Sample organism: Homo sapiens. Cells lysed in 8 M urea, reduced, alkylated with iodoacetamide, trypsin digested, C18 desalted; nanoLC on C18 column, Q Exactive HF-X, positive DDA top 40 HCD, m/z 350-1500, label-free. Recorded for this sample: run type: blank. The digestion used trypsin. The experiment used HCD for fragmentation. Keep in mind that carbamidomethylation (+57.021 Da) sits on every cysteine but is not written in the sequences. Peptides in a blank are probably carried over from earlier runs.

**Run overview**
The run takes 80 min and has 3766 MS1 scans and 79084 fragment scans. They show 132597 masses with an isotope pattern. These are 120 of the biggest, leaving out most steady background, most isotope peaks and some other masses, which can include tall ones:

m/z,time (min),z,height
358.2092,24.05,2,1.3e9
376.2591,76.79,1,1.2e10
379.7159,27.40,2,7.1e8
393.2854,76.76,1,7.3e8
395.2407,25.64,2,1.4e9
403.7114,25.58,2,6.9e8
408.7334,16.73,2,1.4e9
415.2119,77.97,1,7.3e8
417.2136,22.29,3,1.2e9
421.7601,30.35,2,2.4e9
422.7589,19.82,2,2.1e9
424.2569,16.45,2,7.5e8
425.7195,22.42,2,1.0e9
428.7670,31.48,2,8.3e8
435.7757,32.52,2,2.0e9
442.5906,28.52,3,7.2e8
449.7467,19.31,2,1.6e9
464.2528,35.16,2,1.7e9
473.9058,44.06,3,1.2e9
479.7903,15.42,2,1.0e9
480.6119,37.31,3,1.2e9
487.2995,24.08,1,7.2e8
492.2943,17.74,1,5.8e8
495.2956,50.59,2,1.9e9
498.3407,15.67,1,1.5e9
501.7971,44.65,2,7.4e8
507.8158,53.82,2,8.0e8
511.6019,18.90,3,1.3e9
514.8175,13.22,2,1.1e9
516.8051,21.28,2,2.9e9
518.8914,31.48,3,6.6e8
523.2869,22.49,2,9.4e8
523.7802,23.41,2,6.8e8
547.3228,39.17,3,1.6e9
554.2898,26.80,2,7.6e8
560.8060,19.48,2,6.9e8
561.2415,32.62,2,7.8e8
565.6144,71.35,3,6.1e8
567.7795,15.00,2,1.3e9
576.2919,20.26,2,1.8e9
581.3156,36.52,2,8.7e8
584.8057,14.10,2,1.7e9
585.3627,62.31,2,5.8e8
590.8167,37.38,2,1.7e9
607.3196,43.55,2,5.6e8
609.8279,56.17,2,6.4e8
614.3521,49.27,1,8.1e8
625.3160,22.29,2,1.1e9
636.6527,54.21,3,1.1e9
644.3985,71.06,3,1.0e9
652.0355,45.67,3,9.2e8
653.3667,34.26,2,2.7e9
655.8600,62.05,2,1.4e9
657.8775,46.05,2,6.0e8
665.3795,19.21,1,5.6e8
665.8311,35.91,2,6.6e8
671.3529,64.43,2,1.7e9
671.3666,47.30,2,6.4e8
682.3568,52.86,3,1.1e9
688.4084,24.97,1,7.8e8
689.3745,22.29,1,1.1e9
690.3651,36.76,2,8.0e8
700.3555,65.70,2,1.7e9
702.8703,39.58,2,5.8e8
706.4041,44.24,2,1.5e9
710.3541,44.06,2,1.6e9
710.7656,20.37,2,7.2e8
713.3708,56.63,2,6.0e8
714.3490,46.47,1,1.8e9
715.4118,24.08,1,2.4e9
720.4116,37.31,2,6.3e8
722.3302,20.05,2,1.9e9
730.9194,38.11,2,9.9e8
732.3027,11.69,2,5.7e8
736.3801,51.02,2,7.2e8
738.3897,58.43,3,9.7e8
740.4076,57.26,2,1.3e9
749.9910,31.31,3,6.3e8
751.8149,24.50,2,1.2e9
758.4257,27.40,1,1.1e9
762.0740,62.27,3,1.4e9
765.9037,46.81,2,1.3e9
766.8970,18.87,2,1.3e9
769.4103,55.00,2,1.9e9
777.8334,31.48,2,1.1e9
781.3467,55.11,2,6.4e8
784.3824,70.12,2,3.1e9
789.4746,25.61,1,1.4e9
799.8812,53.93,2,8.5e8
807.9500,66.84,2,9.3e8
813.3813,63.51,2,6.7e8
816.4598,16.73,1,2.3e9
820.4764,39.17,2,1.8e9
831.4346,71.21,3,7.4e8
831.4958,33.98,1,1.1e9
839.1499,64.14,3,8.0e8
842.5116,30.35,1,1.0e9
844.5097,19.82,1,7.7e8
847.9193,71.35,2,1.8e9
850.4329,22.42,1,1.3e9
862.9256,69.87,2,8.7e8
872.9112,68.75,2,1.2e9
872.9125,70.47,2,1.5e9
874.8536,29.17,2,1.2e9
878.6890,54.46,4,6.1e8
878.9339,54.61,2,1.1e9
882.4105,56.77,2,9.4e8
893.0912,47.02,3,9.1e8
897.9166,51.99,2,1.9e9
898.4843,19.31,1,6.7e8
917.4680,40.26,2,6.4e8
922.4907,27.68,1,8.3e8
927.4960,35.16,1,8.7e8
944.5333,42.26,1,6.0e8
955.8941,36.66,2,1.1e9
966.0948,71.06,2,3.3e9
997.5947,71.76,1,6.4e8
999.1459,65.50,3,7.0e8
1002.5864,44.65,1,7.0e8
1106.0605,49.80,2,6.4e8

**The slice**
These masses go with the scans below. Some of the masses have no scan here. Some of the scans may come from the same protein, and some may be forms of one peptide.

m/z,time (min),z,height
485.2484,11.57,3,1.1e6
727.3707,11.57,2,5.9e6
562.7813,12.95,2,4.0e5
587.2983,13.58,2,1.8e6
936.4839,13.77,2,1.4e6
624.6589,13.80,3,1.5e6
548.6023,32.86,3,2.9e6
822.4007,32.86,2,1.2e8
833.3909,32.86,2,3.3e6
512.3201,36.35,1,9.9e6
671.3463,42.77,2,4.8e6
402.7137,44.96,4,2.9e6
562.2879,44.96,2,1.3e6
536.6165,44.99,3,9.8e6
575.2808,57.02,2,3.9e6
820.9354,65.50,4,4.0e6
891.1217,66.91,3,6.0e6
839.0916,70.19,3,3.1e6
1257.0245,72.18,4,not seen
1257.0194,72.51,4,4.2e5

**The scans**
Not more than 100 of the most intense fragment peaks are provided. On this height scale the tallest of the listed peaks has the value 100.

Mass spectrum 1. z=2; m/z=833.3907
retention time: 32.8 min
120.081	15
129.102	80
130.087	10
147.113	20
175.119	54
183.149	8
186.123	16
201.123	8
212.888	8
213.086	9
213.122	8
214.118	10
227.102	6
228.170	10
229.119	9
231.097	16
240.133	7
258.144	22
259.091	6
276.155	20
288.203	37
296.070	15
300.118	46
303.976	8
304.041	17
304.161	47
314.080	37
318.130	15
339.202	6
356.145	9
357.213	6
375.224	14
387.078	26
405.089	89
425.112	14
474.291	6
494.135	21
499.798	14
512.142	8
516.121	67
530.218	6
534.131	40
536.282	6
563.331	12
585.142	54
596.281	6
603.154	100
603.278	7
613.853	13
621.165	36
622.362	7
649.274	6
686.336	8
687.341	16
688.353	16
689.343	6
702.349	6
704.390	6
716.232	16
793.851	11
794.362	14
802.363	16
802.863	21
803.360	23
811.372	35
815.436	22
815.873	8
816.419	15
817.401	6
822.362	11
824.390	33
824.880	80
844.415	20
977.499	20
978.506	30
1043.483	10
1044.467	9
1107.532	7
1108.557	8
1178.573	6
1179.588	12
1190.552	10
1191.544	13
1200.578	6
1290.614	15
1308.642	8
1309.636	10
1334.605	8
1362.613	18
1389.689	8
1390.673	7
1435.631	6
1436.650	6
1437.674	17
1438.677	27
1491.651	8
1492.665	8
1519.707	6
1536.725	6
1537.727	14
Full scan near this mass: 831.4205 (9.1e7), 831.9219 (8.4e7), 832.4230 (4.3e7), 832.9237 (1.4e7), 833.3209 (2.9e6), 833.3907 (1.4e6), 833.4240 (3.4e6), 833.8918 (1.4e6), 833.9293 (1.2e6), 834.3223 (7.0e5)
Likeliest peptide: no confident match

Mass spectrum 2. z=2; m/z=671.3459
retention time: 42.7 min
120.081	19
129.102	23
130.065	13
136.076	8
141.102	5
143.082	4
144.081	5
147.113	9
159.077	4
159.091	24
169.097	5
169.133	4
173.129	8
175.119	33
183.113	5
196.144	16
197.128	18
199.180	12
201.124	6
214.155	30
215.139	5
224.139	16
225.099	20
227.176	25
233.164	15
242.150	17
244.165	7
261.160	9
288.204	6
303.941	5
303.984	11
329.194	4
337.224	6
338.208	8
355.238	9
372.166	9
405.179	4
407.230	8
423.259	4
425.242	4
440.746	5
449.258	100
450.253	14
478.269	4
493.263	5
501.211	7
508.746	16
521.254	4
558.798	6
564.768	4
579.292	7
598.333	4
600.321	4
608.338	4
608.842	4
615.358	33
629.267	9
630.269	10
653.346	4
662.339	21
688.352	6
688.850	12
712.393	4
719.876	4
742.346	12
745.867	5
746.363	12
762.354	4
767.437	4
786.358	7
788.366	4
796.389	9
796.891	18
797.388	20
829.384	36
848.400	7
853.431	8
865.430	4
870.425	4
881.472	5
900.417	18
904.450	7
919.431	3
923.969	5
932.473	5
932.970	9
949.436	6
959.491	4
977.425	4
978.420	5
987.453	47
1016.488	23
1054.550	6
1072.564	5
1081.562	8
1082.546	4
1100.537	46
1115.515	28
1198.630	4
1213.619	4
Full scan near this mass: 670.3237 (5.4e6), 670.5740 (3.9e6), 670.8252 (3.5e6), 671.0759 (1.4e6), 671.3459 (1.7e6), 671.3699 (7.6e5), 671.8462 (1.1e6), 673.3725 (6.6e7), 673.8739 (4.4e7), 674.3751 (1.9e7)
Likeliest peptide: QLLSASYEFQR (almost certain, 99%)
From: m-AAA protease-interacting protein 1, mitochondrial (MAIP1, Q8WWC4)
Peak labels:
- 987.453: y8
- 1100.537: y9
- 829.384: y6
- 175.119: y1
- 214.155: a2
- 662.339: parent-H2O(2+)
- 120.081: immonium F
- 900.417: y7
- 242.150: b2
- 224.139: b2-H2O
- 450.253: y3
- 742.346: y5
- 746.363: b7-NH3
- 355.238: b3
- 136.076: immonium Y
- 338.208: b3-NH3
- 579.292: y4
- 337.224: b3-H2O
- 405.179: internal-EFQ
- 1213.619: y10
- 425.242: b4-NH3
Likely co-fragmented peptide: SHFEQWGTLTDCVVMRDPNTKR/4 at m/z 670.07, with b2 225.099, b3 372.166, b4 501.211, y5 615.358, b5 629.267

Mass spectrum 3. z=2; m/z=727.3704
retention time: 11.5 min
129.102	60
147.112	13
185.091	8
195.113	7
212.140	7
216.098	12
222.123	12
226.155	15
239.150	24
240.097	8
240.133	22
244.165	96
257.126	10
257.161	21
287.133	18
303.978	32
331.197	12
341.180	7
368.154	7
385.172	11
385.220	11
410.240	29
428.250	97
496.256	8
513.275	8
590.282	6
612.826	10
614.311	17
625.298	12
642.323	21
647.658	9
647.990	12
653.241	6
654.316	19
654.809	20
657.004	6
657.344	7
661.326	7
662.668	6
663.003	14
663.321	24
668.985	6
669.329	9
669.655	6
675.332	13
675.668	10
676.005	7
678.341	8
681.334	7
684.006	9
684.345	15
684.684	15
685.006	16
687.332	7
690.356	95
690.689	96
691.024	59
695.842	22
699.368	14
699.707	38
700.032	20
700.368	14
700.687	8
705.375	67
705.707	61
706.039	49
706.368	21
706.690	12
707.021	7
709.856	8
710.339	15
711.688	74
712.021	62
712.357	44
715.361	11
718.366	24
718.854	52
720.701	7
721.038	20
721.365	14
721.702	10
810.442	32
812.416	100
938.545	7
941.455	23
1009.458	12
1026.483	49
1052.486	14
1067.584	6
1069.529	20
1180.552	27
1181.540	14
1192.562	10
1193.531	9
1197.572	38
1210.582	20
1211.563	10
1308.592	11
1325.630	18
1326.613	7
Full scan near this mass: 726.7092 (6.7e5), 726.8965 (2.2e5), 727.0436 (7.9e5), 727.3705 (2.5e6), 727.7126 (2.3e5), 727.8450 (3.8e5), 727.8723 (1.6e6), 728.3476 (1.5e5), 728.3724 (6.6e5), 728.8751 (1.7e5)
Likeliest peptide: KQQQEPTGEPSPK (almost certain, 99%)
From: High mobility group protein HMGI-C (HMGA2, P52926)
Peak labels:
- 812.416: y8
- 428.250: y4
- 244.165: y2
- 129.102: y1-H2O
- 718.854: parent-NH3(2+)
- 1026.483: b9
- 1197.572: y11
- 410.240: y4-H2O
- 1180.552: y11-NH3
- 663.321: y12(2+)
- 239.150: b2-H2O
- 718.366: parent-H2O(2+)
- 941.455: y9
- 240.133: b2-NH3
- 257.161: b2
- 642.323: b5
- 654.809: y12-NH3(2+)
- 1210.582: b11
- 654.316: b12(2+)
- 1325.630: y12
- 614.311: y6
- 226.155: y2-H2O
- 1052.486: y10-NH3
- 721.365: b6-H2O
- 147.112: y1
- 625.298: b5-NH3
- 331.197: y3
- 1009.458: b9-NH3
- 1308.592: y12-NH3
- 385.220: b3
- 385.172: internal-EPTG
- 715.361: y7
- 1192.562: b11-H2O
- 257.126: internal-QQ
- 1193.531: b11-NH3
- 496.256: b4-NH3
- 513.275: b4
- 185.091: internal-PS
- 590.282: y11-H2O(2+)

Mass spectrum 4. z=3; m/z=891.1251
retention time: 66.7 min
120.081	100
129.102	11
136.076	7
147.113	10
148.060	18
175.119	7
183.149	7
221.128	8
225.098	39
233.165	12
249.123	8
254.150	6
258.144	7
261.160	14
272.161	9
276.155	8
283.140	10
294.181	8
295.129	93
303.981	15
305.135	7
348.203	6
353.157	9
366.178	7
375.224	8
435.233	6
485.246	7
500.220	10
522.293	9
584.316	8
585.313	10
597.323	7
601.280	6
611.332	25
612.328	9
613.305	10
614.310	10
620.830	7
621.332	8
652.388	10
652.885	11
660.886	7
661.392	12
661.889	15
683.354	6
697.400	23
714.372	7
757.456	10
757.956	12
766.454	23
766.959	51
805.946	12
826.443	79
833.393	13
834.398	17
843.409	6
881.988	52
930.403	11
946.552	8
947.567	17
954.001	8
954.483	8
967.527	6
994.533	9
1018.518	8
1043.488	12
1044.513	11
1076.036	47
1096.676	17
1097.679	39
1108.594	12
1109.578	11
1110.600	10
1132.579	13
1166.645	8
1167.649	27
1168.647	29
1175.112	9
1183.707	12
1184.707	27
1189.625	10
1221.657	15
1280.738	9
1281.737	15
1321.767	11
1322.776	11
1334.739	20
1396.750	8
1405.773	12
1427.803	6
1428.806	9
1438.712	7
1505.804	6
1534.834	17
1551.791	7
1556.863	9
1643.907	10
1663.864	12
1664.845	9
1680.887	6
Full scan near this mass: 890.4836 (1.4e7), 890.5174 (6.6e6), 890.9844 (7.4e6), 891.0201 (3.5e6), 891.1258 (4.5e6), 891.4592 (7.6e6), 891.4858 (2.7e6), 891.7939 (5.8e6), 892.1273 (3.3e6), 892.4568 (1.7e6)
Likeliest peptide: RAAGEVLEPANLLAEEKDEDLLFE (almost certain, 99%)
From: V-type proton ATPase subunit D (ATP6V1D, Q9Y5K8)
Peak labels:
- 120.081: immonium F
- 295.129: y2
- 826.443: b8
- 1076.036: b20(2+)
- 611.332: b12(2+)
- 697.400: b7
- 1334.739: b13
- 148.060: y1
- 1534.834: b15
- 1221.657: b12
- 1132.579: b21(2+)
- 1405.773: b14
- 1663.864: b16
- 1044.513: y18(2+)
- 283.140: internal-PAN
- 994.533: b10
- 584.316: b6
- 954.001: b18(2+)
- 1018.518: b19(2+)
- 485.246: b5

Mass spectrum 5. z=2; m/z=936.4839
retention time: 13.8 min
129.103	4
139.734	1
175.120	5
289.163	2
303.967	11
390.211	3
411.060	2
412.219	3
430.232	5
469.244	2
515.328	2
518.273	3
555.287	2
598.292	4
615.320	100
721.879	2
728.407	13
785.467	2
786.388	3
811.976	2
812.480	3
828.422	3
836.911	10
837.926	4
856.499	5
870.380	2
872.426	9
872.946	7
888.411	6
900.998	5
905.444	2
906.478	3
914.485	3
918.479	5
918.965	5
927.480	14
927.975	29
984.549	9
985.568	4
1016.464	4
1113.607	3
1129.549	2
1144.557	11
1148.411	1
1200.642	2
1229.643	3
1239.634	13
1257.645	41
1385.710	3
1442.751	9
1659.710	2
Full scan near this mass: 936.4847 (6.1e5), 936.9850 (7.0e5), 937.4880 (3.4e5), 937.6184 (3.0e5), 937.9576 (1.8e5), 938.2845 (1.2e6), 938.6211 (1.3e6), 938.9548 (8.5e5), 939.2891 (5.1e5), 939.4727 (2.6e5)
Likeliest peptide: KATEGQGSEQKIPGATNR (almost certain, 99%)
From: Antithrombin-III (SERPINC1, P41361, Bos taurus), a common contaminant
Peak labels:
- 615.320: b6
- 1257.645: b12
- 927.975: parent-NH3(2+)
- 927.480: parent-H2O(2+)
- 728.407: y7
- 1239.634: b12-H2O
- 1144.557: b11
- 836.911: y16(2+)
- 984.549: y9
- 1442.751: y14
- 872.426: y17(2+)
- 888.411: b9
- 430.232: b4
- 856.499: y8
- 175.120: y1
- 1016.464: b10
- 598.292: b6-NH3
- 518.273: y5
- 786.388: y15(2+)
- 1113.607: y10
- 412.219: b4-H2O
- 390.211: y3
- 1385.710: y13
- 721.879: y14(2+)
- 1200.642: y11
- 289.163: y2
- 870.380: b9-H2O
- 469.244: b5-H2O

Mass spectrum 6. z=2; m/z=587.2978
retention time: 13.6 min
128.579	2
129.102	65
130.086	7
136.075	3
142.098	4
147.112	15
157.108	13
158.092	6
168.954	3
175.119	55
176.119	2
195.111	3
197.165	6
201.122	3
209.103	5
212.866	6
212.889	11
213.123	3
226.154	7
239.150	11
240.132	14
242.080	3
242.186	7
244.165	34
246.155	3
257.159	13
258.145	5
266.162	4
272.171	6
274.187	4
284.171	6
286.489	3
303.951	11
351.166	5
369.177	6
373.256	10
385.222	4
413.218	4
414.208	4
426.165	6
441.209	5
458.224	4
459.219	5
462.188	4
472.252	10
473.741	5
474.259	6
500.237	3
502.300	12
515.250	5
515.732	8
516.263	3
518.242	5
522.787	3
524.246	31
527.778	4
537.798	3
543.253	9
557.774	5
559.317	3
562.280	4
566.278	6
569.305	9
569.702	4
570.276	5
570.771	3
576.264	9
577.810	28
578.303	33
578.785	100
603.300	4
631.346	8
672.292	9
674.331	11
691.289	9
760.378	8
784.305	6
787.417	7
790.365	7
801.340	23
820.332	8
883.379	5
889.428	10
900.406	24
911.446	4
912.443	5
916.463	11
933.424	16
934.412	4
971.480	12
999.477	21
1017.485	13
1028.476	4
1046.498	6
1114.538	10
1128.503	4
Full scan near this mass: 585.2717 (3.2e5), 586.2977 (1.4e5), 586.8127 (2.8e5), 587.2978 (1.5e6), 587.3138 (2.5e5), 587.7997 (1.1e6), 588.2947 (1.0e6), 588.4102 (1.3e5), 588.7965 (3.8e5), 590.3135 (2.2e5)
Likeliest peptide: RQEEEEVVR (almost certain, 99%)
From: YTH domain-containing family protein 1 (YTHDF1, Q9BYJ9)
Peak labels:
- 578.785: parent-NH3(2+)
- 175.119: y1
- 900.406: b7
- 801.340: b6
- 999.477: b8
- 257.159: y2-NH3
- 1017.485: y8
- 157.108: y1-H2O
- 502.300: y4
- 971.480: a8
- 373.256: y3
- 889.428: y7
- 543.253: b4
- 672.292: b5
- 631.346: y5
- 760.378: y6
- 784.305: b6-NH3
- 158.092: y1-NH3
- 883.379: b7-NH3
- 414.208: b3
- 274.187: y2
- 500.237: b8(2+)

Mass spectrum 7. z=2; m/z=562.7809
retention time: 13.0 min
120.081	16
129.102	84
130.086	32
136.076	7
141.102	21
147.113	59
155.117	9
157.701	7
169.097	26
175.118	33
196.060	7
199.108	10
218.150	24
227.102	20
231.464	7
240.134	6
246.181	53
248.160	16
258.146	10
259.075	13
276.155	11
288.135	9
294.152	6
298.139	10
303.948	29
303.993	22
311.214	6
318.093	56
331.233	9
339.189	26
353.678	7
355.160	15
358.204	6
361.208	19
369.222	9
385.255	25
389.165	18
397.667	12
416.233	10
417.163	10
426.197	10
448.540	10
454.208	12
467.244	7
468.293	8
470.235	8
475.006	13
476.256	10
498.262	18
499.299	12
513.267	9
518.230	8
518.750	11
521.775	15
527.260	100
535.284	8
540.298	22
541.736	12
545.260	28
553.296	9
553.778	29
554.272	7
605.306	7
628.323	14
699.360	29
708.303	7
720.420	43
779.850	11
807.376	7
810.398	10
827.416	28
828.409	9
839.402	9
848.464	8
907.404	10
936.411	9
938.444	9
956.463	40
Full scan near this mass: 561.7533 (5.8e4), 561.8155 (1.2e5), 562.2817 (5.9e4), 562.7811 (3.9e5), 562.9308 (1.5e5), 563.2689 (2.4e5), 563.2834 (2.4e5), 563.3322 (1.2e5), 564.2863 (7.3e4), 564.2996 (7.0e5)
Likeliest peptide: APEQACHLAK (almost certain, 99%)
From: 14-3-3 protein gamma (YWHAG, P61981)
Peak labels:
- 527.260: y9(2+)
- 129.102: y1-H2O
- 147.113: y1
- 956.463: y8
- 130.086: y1-NH3
- 699.360: y6
- 553.778: parent-H2O(2+)
- 827.416: y7
- 169.097: b2
- 218.150: y2
- 141.102: a2
- 355.160: internal-PEQ
- 628.323: y5
- 397.667: b7(2+)
- 454.208: b8(2+)
- 518.750: y9-NH3(2+)
- 298.139: b3
- 907.404: b8
- 426.197: b4
- 810.398: y7-NH3
- 331.233: y3
- 938.444: y8-H2O
- 468.293: y4

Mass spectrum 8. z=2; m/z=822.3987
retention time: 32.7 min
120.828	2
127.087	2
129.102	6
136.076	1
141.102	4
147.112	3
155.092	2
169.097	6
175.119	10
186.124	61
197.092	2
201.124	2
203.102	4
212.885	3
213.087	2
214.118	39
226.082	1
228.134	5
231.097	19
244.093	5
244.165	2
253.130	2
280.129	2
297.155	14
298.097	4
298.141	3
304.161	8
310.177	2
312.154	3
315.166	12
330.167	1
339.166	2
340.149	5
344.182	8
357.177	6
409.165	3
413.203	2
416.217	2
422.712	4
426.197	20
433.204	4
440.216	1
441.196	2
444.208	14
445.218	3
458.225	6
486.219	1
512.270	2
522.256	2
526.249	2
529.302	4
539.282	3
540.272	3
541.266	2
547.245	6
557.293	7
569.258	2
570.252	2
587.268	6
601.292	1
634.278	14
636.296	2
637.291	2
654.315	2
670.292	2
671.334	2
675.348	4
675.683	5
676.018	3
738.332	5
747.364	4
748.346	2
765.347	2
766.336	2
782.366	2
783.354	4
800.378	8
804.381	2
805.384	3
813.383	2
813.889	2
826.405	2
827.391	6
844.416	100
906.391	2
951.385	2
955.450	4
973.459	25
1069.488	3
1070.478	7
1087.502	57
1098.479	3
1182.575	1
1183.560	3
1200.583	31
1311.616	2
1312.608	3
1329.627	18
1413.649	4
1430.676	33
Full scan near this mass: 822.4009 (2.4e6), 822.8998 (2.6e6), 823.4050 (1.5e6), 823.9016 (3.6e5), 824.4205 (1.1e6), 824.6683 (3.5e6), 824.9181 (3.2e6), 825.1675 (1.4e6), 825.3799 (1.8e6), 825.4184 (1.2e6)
Likeliest peptide: NVTELNEPLSNEER (almost certain, 99%)
From: 14-3-3 protein gamma (YWHAG, P61981)
Peak labels:
- 844.416: y7
- 186.124: a2
- 1087.502: y9
- 214.118: b2
- 1430.676: y12
- 1200.583: y10
- 973.459: y8
- 426.197: b4-H2O
- 231.097: internal-TE
- 1329.627: y11
- 634.278: y5
- 444.208: b4
- 297.155: b3-H2O
- 315.166: b3
- 175.119: y1
- 304.161: y2
- 344.182: internal-TEL
- 800.378: b7
- 1070.478: y9-NH3
- 557.293: b5
- 547.245: y4
- 458.225: internal-TELN
- 357.177: internal-ELN
- 827.391: y7-NH3
- 244.093: internal-NE
- 228.134: internal-LN
- 955.450: y8-H2O
- 433.204: y3
- 203.102: internal-TE-CO
- 747.364: y6
- 1413.649: y12-NH3
- 783.354: b7-NH3
- 422.712: y7(2+)
- 1183.560: y10-NH3
- 1312.608: y11-NH3
- 540.272: b5-NH3
- 539.282: b5-H2O
- 1069.488: y9-H2O
- 298.141: b3-NH3
- 312.154: internal-VTE-H2O
- 1311.616: y11-H2O
- 213.087: internal-TE-H2O
- 671.334: b6
- 813.889: parent-NH3(2+)
- 654.315: b6-NH3
- 339.166: internal-ELN-H2O
- 197.092: b2-NH3
- 201.124: internal-VT
- 782.366: b7-H2O
- 826.405: y7-H2O
- 486.219: internal-ELNE
- 226.082: internal-NE-H2O
- 330.167: internal-VTE
- 1182.575: y10-H2O

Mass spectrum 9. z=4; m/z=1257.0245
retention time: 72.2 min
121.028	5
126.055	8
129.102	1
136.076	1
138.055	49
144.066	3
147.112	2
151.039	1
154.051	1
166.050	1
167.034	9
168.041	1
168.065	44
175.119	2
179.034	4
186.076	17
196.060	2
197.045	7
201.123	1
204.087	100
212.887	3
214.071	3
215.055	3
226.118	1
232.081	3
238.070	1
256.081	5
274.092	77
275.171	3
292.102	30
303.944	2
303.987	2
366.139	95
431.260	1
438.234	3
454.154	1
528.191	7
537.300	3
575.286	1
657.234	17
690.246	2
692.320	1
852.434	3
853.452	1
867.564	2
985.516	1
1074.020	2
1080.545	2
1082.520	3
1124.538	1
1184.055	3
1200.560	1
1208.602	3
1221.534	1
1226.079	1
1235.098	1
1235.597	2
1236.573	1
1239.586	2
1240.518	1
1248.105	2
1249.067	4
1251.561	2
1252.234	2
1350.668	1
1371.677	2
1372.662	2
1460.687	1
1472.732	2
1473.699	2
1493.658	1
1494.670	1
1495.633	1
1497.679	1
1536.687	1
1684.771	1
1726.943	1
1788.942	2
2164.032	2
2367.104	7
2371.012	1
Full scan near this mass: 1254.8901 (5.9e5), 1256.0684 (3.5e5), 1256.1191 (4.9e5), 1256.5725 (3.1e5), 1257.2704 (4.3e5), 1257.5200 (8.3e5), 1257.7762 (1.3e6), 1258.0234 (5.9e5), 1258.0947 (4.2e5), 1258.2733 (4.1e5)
Likeliest peptide: SITFNETYQDISEVVYGAK carrying about 2861 Da of N-glycan of unsettled composition (highly likely, 90%)
From: Antithrombin-III (SERPINC1, P41361, Bos taurus), a common contaminant
Peak labels:
- 204.087: HexNAc oxonium
- 366.139: HexHexNAc oxonium
- 274.092: NeuAc-H2O oxonium
- 138.055: HexNAc fragment oxonium
- 168.065: HexNAc-2H2O oxonium
- 292.102: NeuAc oxonium
- 186.076: HexNAc-H2O oxonium
- 657.234: HexHexNAcNeuAc oxonium
- 2367.104: Y1
- 528.191: Hex2HexNAc oxonium
- 852.434: y8
- 438.234: y4
- 144.066: HexNAc fragment oxonium
- 275.171: y3
- 1208.602: y11
- 537.300: y5
- 1184.055: Y1(2+)
- 1082.520: Y0(2+)
- 1472.732: y13
- 1080.545: y10
- 1371.677: y12
- 2164.032: Y0
- 147.112: y1
- 136.076: immonium Y
- 201.123: b2
- 692.320: b6
- 129.102: y1-H2O

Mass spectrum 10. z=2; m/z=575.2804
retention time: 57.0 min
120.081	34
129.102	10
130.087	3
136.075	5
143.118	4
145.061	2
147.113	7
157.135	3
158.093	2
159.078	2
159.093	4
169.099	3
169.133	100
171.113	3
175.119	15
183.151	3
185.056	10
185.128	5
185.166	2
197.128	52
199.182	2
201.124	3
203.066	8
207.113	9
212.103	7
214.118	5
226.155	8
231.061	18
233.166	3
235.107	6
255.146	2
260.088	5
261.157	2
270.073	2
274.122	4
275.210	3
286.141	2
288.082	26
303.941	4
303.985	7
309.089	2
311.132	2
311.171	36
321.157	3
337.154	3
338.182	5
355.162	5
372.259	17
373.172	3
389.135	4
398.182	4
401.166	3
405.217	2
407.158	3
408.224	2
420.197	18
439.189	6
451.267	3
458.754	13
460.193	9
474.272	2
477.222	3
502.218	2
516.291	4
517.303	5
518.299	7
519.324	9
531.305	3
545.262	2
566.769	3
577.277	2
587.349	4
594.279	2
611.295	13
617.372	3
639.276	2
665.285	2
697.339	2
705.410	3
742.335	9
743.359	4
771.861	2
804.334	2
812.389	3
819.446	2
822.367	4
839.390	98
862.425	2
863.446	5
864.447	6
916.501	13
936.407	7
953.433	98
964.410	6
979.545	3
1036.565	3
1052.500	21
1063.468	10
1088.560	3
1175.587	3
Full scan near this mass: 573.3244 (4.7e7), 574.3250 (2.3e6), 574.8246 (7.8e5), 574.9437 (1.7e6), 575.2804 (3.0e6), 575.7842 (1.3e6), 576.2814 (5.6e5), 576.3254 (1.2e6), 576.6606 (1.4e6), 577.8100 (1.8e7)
Likeliest peptide: PVNPMCIYR (almost certain, 99%)
From: Antithrombin-III (SERPINC1, P41361, Bos taurus), a common contaminant
Peak labels:
- 169.133: a2
- 839.390: y6
- 953.433: y7
- 197.128: b2
- 311.171: b3
- 1052.500: y8
- 420.197: y6(2+)
- 175.119: y1
- 611.295: y4
- 742.335: y5
- 936.407: y7-NH3
- 212.103: internal-NP
- 338.182: y2
- 136.075: immonium Y
- 214.118: internal-VN
- 822.367: y6-NH3
- 274.122: internal-CI
- 566.769: parent-NH3(2+)
- 451.267: y3
- 321.157: y2-NH3
- 477.222: y7(2+)
- 502.218: internal-PMCI
- 408.224: b4
- 158.093: y1-NH3

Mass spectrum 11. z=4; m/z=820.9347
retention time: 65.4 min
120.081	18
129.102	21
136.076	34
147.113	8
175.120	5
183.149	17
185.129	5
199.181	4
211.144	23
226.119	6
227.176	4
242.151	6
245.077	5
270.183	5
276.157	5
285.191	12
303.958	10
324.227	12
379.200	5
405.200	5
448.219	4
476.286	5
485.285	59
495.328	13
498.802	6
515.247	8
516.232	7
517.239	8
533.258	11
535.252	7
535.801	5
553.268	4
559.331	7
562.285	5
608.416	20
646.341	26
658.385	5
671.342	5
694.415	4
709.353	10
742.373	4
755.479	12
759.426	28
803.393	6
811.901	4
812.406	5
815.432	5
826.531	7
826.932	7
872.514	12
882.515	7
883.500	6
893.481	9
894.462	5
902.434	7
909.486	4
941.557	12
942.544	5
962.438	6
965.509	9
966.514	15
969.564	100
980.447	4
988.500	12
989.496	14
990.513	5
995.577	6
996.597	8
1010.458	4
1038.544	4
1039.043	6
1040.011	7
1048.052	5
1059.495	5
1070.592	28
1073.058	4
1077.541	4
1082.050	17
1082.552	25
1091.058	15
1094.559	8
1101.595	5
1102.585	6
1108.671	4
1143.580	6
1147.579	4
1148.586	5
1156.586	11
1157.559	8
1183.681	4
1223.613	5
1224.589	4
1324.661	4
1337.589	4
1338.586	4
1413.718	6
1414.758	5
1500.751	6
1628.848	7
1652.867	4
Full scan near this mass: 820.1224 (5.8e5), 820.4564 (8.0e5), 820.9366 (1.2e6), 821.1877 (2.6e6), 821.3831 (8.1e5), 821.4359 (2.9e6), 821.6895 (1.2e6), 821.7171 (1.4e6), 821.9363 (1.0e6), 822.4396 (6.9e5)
Likeliest peptide: KGVPIIFADELDDSKPPPSSSMPLILQEEK (almost certain, 99%)
From: Dystroglycan 1 (DAG1, Q14118)
Peak labels:
- 969.564: y8
- 485.285: y8(2+)
- 759.426: y6
- 1070.592: b10
- 646.341: y5
- 1082.552: b21-NH3(2+)
- 211.144: internal-PI
- 129.102: y1-H2O
- 608.416: b6
- 120.081: immonium F
- 183.149: internal-PI-CO
- 1082.050: b21-H2O(2+)
- 1091.058: b21(2+)
- 495.328: b5
- 755.479: b7
- 872.514: y7
- 285.191: b3
- 324.227: internal-PII
- 941.557: b9
- 533.258: y4
- 1156.586: b22(2+)
- 147.113: y1
- 515.247: y4-H2O
- 516.232: y4-NH3
- 826.932: y15(2+)
- 826.531: b8
- 1628.848: b15
- 1413.718: b13
- 1039.043: b20-NH3(2+)
- 242.151: internal-LQ
- 1500.751: b14
- 476.286: y8-H2O(2+)
- 379.200: internal-PPPS
- 276.157: y2
- 245.077: internal-DE
- 535.801: b10(2+)
- 405.200: y3
- 199.181: internal-II-CO
- 1147.579: b22-H2O(2+)
- 1183.681: b11
- 742.373: b14-NH3(2+)
- 227.176: internal-II
- 1038.544: b20-H2O(2+)
- 1652.867: y15
- 694.415: internal-PLILQE

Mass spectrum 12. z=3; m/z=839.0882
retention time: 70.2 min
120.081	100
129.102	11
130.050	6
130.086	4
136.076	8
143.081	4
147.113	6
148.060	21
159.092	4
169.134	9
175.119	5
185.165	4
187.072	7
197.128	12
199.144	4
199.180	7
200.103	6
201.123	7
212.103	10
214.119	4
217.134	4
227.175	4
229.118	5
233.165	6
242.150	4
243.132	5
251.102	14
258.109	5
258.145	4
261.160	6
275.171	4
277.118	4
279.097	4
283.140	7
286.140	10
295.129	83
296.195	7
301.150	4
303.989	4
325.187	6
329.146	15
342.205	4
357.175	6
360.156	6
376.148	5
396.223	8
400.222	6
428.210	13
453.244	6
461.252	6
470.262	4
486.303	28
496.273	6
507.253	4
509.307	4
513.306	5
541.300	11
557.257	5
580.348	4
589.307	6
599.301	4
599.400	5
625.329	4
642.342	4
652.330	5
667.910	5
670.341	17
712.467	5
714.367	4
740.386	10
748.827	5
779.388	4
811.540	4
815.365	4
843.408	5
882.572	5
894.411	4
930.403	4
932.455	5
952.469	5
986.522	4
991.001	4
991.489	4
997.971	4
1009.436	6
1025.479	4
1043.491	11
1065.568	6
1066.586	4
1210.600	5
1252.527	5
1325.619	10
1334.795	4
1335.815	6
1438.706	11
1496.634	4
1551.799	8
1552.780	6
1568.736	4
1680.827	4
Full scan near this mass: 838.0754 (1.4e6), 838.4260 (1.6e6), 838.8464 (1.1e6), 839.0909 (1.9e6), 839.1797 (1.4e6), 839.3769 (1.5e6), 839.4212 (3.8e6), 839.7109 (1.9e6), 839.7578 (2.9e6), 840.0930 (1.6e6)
Relative to scan 4, this peptide measures about 156.11 Da lighter. Shared peaks include scan 4's y1 and y2. Shifted by that mass: scan 4's b6 to 428.210 (b5 here), b7 to 541.300 (b6 here), b8 to 670.341 (b7 here).
Likeliest peptide: AAGEVLEPANLLAEEKDEDLLFE (almost certain, 98%)
From: V-type proton ATPase subunit D (ATP6V1D, Q9Y5K8)
Peak labels:
- 120.081: immonium F
- 295.129: y2
- 148.060: y1
- 670.341: b7
- 329.146: b4
- 428.210: b5
- 541.300: b6
- 286.140: internal-GEV
- 396.223: internal-PANL
- 283.140: internal-PAN
- 400.222: a5
- 200.103: b3
- 357.175: internal-AGEV
- 130.050: y1-H2O
- 258.109: internal-AGE
- 513.306: a6
- 952.469: b10
- 652.330: b7-H2O
- 509.307: internal-PANLL
- 277.118: y2-H2O
- 580.348: internal-PANLLA
- 301.150: a4
- 642.342: a7
- 143.081: b2

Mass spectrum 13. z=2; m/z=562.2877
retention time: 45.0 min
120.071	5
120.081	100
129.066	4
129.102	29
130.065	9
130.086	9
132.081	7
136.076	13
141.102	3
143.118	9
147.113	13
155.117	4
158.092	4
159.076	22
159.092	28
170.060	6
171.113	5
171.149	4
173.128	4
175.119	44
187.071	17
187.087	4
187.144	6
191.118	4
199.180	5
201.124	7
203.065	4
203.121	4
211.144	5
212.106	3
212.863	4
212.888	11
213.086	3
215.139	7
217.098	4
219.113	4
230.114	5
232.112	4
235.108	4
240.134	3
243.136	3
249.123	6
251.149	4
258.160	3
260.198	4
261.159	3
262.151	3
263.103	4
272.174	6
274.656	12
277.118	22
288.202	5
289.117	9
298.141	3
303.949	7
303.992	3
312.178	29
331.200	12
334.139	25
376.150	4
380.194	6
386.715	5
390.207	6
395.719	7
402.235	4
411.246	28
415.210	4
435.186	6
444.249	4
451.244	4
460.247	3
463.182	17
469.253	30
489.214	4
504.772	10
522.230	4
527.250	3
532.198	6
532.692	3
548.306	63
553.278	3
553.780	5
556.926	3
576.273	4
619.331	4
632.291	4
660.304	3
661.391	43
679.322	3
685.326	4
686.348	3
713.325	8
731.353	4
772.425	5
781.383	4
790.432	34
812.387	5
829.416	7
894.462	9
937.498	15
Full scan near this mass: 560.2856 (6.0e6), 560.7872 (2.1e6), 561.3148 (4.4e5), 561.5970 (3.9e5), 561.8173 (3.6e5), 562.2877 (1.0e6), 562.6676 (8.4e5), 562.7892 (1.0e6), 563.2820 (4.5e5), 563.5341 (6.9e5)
Likeliest peptide: DAFEIHVHR (almost certain, 99%)
From: Dystroglycan 1 (DAG1, Q14118)
Peak labels:
- 120.081: immonium F
- 548.306: y4
- 175.119: y1
- 661.391: y5
- 790.432: y6
- 469.253: y7(2+)
- 312.178: y2
- 411.246: y3
- 334.139: b3
- 159.076: a2
- 277.118: internal-FE
- 463.182: b4
- 187.071: b2
- 937.498: y7
- 274.656: y4(2+)
- 331.200: y5(2+)
- 504.772: y8(2+)
- 713.325: b6
- 395.719: y6(2+)
- 215.139: internal-EI-CO
- 249.123: internal-FE-CO
- 435.186: a4
- 380.194: internal-EIH
- 772.425: y6-H2O
- 386.715: y6-H2O(2+)
- 812.387: b7
- 685.326: a6
- 191.118: internal-AF-CO
- 158.092: y1-NH3
- 251.149: internal-IH
- 219.113: internal-AF
- 243.136: internal-EI
- 553.278: parent-H2O(2+)
- 460.247: y7-H2O(2+)

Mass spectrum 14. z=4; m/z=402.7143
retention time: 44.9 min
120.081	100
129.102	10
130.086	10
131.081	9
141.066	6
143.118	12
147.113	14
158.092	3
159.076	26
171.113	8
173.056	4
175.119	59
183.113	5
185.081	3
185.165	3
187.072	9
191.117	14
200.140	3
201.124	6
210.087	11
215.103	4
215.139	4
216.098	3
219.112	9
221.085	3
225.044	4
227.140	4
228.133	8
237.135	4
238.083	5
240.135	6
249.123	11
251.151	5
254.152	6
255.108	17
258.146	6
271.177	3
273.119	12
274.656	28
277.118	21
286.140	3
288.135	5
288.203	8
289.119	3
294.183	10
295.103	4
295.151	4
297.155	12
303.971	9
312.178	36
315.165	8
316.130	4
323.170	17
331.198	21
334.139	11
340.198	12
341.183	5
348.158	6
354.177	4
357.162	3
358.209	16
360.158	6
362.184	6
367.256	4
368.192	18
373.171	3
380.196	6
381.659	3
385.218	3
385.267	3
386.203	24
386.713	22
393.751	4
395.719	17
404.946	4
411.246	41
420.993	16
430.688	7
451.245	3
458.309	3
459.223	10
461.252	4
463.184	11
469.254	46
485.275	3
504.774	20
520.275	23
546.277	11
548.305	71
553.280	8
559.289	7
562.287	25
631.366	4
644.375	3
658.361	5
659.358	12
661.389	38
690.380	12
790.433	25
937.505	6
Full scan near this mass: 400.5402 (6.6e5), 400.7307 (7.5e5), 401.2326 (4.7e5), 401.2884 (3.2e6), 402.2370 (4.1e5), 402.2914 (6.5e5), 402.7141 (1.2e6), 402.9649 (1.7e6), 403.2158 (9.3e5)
Relative to scan 13, this peptide measures about 484.27 Da heavier. The two peak together, so the shorter may have broken off the longer in the ion source. Recurring here: scan 13's y4(2+), y5, y5(2+), y6, y6(2+), y7, y7(2+) and y8(2+).
Likeliest peptide: GGLSAVDAFEIHVHR (almost certain, 99%)
From: Dystroglycan 1 (DAG1, Q14118)
Peak labels:
- 120.081: immonium F
- 548.305: y4
- 175.119: y1
- 469.254: y7(2+)
- 411.246: y3
- 661.389: y5
- 312.178: y2
- 274.656: y4(2+)
- 159.076: internal-SA
- 790.433: y6
- 562.287: y9(2+)
- 386.203: b5
- 386.713: y6-H2O(2+)
- 331.198: y5(2+)
- 277.118: internal-FE
- 504.774: y8(2+)
- 368.192: b5-H2O
- 395.719: y6(2+)
- 358.209: a5
- 191.117: internal-AF-CO
- 297.155: b4-H2O
- 143.118: internal-GL-CO
- 334.139: internal-DAF
- 249.123: internal-FE-CO
- 463.184: internal-DAFE
- 187.072: internal-DA
- 219.112: internal-AF
- 131.081: internal-SA-CO
- 315.165: b4
- 553.280: y9-H2O(2+)
- 228.133: b3
- 171.113: internal-GL
- 258.146: internal-GLS
- 937.505: y7
- 201.124: internal-LS
- 348.158: internal-AFE
- 380.196: internal-EIH
- 362.184: internal-EIH-H2O
- 240.135: internal-GLS-H2O
- 141.066: internal-SA-H2O
- 183.113: internal-LS-H2O
- 251.151: internal-IH
- 215.103: internal-VD
- 237.135: internal-HV
- 295.151: y2-NH3
- 200.140: a3
- 373.171: internal-SAVD
- 485.275: b6
- 286.140: internal-AVD
- 158.092: y1-NH3

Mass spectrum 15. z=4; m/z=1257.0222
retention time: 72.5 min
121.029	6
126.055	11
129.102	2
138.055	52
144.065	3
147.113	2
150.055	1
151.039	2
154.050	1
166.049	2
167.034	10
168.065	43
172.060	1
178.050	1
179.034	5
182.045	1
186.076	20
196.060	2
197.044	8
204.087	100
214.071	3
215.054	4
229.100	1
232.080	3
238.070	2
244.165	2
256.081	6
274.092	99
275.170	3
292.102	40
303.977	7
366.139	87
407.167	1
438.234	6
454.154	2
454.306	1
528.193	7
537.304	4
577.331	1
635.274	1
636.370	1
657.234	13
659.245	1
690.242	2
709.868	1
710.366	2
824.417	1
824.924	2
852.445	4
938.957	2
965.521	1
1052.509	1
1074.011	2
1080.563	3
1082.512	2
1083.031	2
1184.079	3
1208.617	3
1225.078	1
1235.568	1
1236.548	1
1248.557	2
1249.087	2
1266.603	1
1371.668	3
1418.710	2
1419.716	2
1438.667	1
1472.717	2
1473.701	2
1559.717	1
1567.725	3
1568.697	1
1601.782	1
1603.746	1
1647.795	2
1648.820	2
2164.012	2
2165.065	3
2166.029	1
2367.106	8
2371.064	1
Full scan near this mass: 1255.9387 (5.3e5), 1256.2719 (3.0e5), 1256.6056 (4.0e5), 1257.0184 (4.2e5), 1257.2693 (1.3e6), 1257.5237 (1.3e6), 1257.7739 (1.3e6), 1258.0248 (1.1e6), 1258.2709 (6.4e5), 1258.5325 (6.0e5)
Likeliest peptide: SITFNETYQDISEVVYGAK carrying about 2861 Da of N-glycan of unsettled composition (highly likely, 90%)
From: Antithrombin-III (SERPINC1, P41361, Bos taurus), a common contaminant
Peak labels:
- 204.087: HexNAc oxonium
- 274.092: NeuAc-H2O oxonium
- 366.139: HexHexNAc oxonium
- 138.055: HexNAc fragment oxonium
- 168.065: HexNAc-2H2O oxonium
- 292.102: NeuAc oxonium
- 186.076: HexNAc-H2O oxonium
- 657.234: HexHexNAcNeuAc oxonium
- 2367.106: Y1
- 528.193: Hex2HexNAc oxonium
- 438.234: y4
- 537.304: y5
- 852.445: y8
- 144.065: HexNAc fragment oxonium
- 275.170: y3
- 1184.079: Y1(2+)
- 1080.563: y10
- 1208.617: y11
- 1371.668: y12
- 1472.717: y13
- 1082.512: Y0(2+)
- 2164.012: Y0
- 129.102: y1-H2O
- 147.113: y1
- 636.370: y6
- 965.521: y9
- 1601.782: y14

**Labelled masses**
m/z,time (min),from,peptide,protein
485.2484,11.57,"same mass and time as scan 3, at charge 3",KQQQEPTGEPSPK,HMGA2
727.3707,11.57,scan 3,KQQQEPTGEPSPK,HMGA2
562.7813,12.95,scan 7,APEQACHLAK,YWHAG
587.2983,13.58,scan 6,RQEEEEVVR,YTHDF1
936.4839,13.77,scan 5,KATEGQGSEQKIPGATNR,"SERPINC1 of Bos taurus, a contaminant"
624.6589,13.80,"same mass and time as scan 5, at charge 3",KATEGQGSEQKIPGATNR,"SERPINC1 of Bos taurus, a contaminant"
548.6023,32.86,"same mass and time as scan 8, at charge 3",NVTELNEPLSNEER,YWHAG
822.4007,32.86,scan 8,NVTELNEPLSNEER,YWHAG
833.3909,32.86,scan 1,no label,-
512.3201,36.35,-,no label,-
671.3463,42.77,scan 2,QLLSASYEFQR,MAIP1
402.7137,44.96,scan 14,GGLSAVDAFEIHVHR,DAG1
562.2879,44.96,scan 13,DAFEIHVHR,DAG1
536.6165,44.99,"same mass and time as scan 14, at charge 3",GGLSAVDAFEIHVHR,DAG1
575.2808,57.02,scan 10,PVNPMCIYR,"SERPINC1 of Bos taurus, a contaminant"
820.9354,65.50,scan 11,KGVPIIFADELDDSKPPPSSSMPLILQEEK,DAG1
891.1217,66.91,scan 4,RAAGEVLEPANLLAEEKDEDLLFE,ATP6V1D
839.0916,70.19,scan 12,AAGEVLEPANLLAEEKDEDLLFE,ATP6V1D
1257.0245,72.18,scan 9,SITFNETYQDISEVVYGAK plus an N-glycan near 2861 Da; its composition is open,"SERPINC1 of Bos taurus, a contaminant"
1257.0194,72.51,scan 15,"SITFNETYQDISEVVYGAK, glycosylated (about 2861 Da of glycan, composition uncertain)","SERPINC1 of Bos taurus, a contaminant"

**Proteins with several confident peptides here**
- Scans 4 and 12: 2 peptides of V-type proton ATPase subunit D (ATP6V1D, Q9Y5K8). These scans cover residues 224-247 of its 247 residues.
- Scans 5, 9, 10 and 15: 3 peptides of Antithrombin-III (SERPINC1, P41361, Bos taurus), a common contaminant. These scans cover residues 49-57, 62-79 and 184-202 of its 465 residues.
- Scans 7 and 8: 2 peptides of 14-3-3 protein gamma (YWHAG, P61981). These scans cover residues 29-42 and 189-198 of its 247 residues.
- Scans 11, 13 and 14: 3 peptides of Dystroglycan 1 (DAG1, Q14118). These scans cover residues 583-597 and 794-823 of its 895 residues.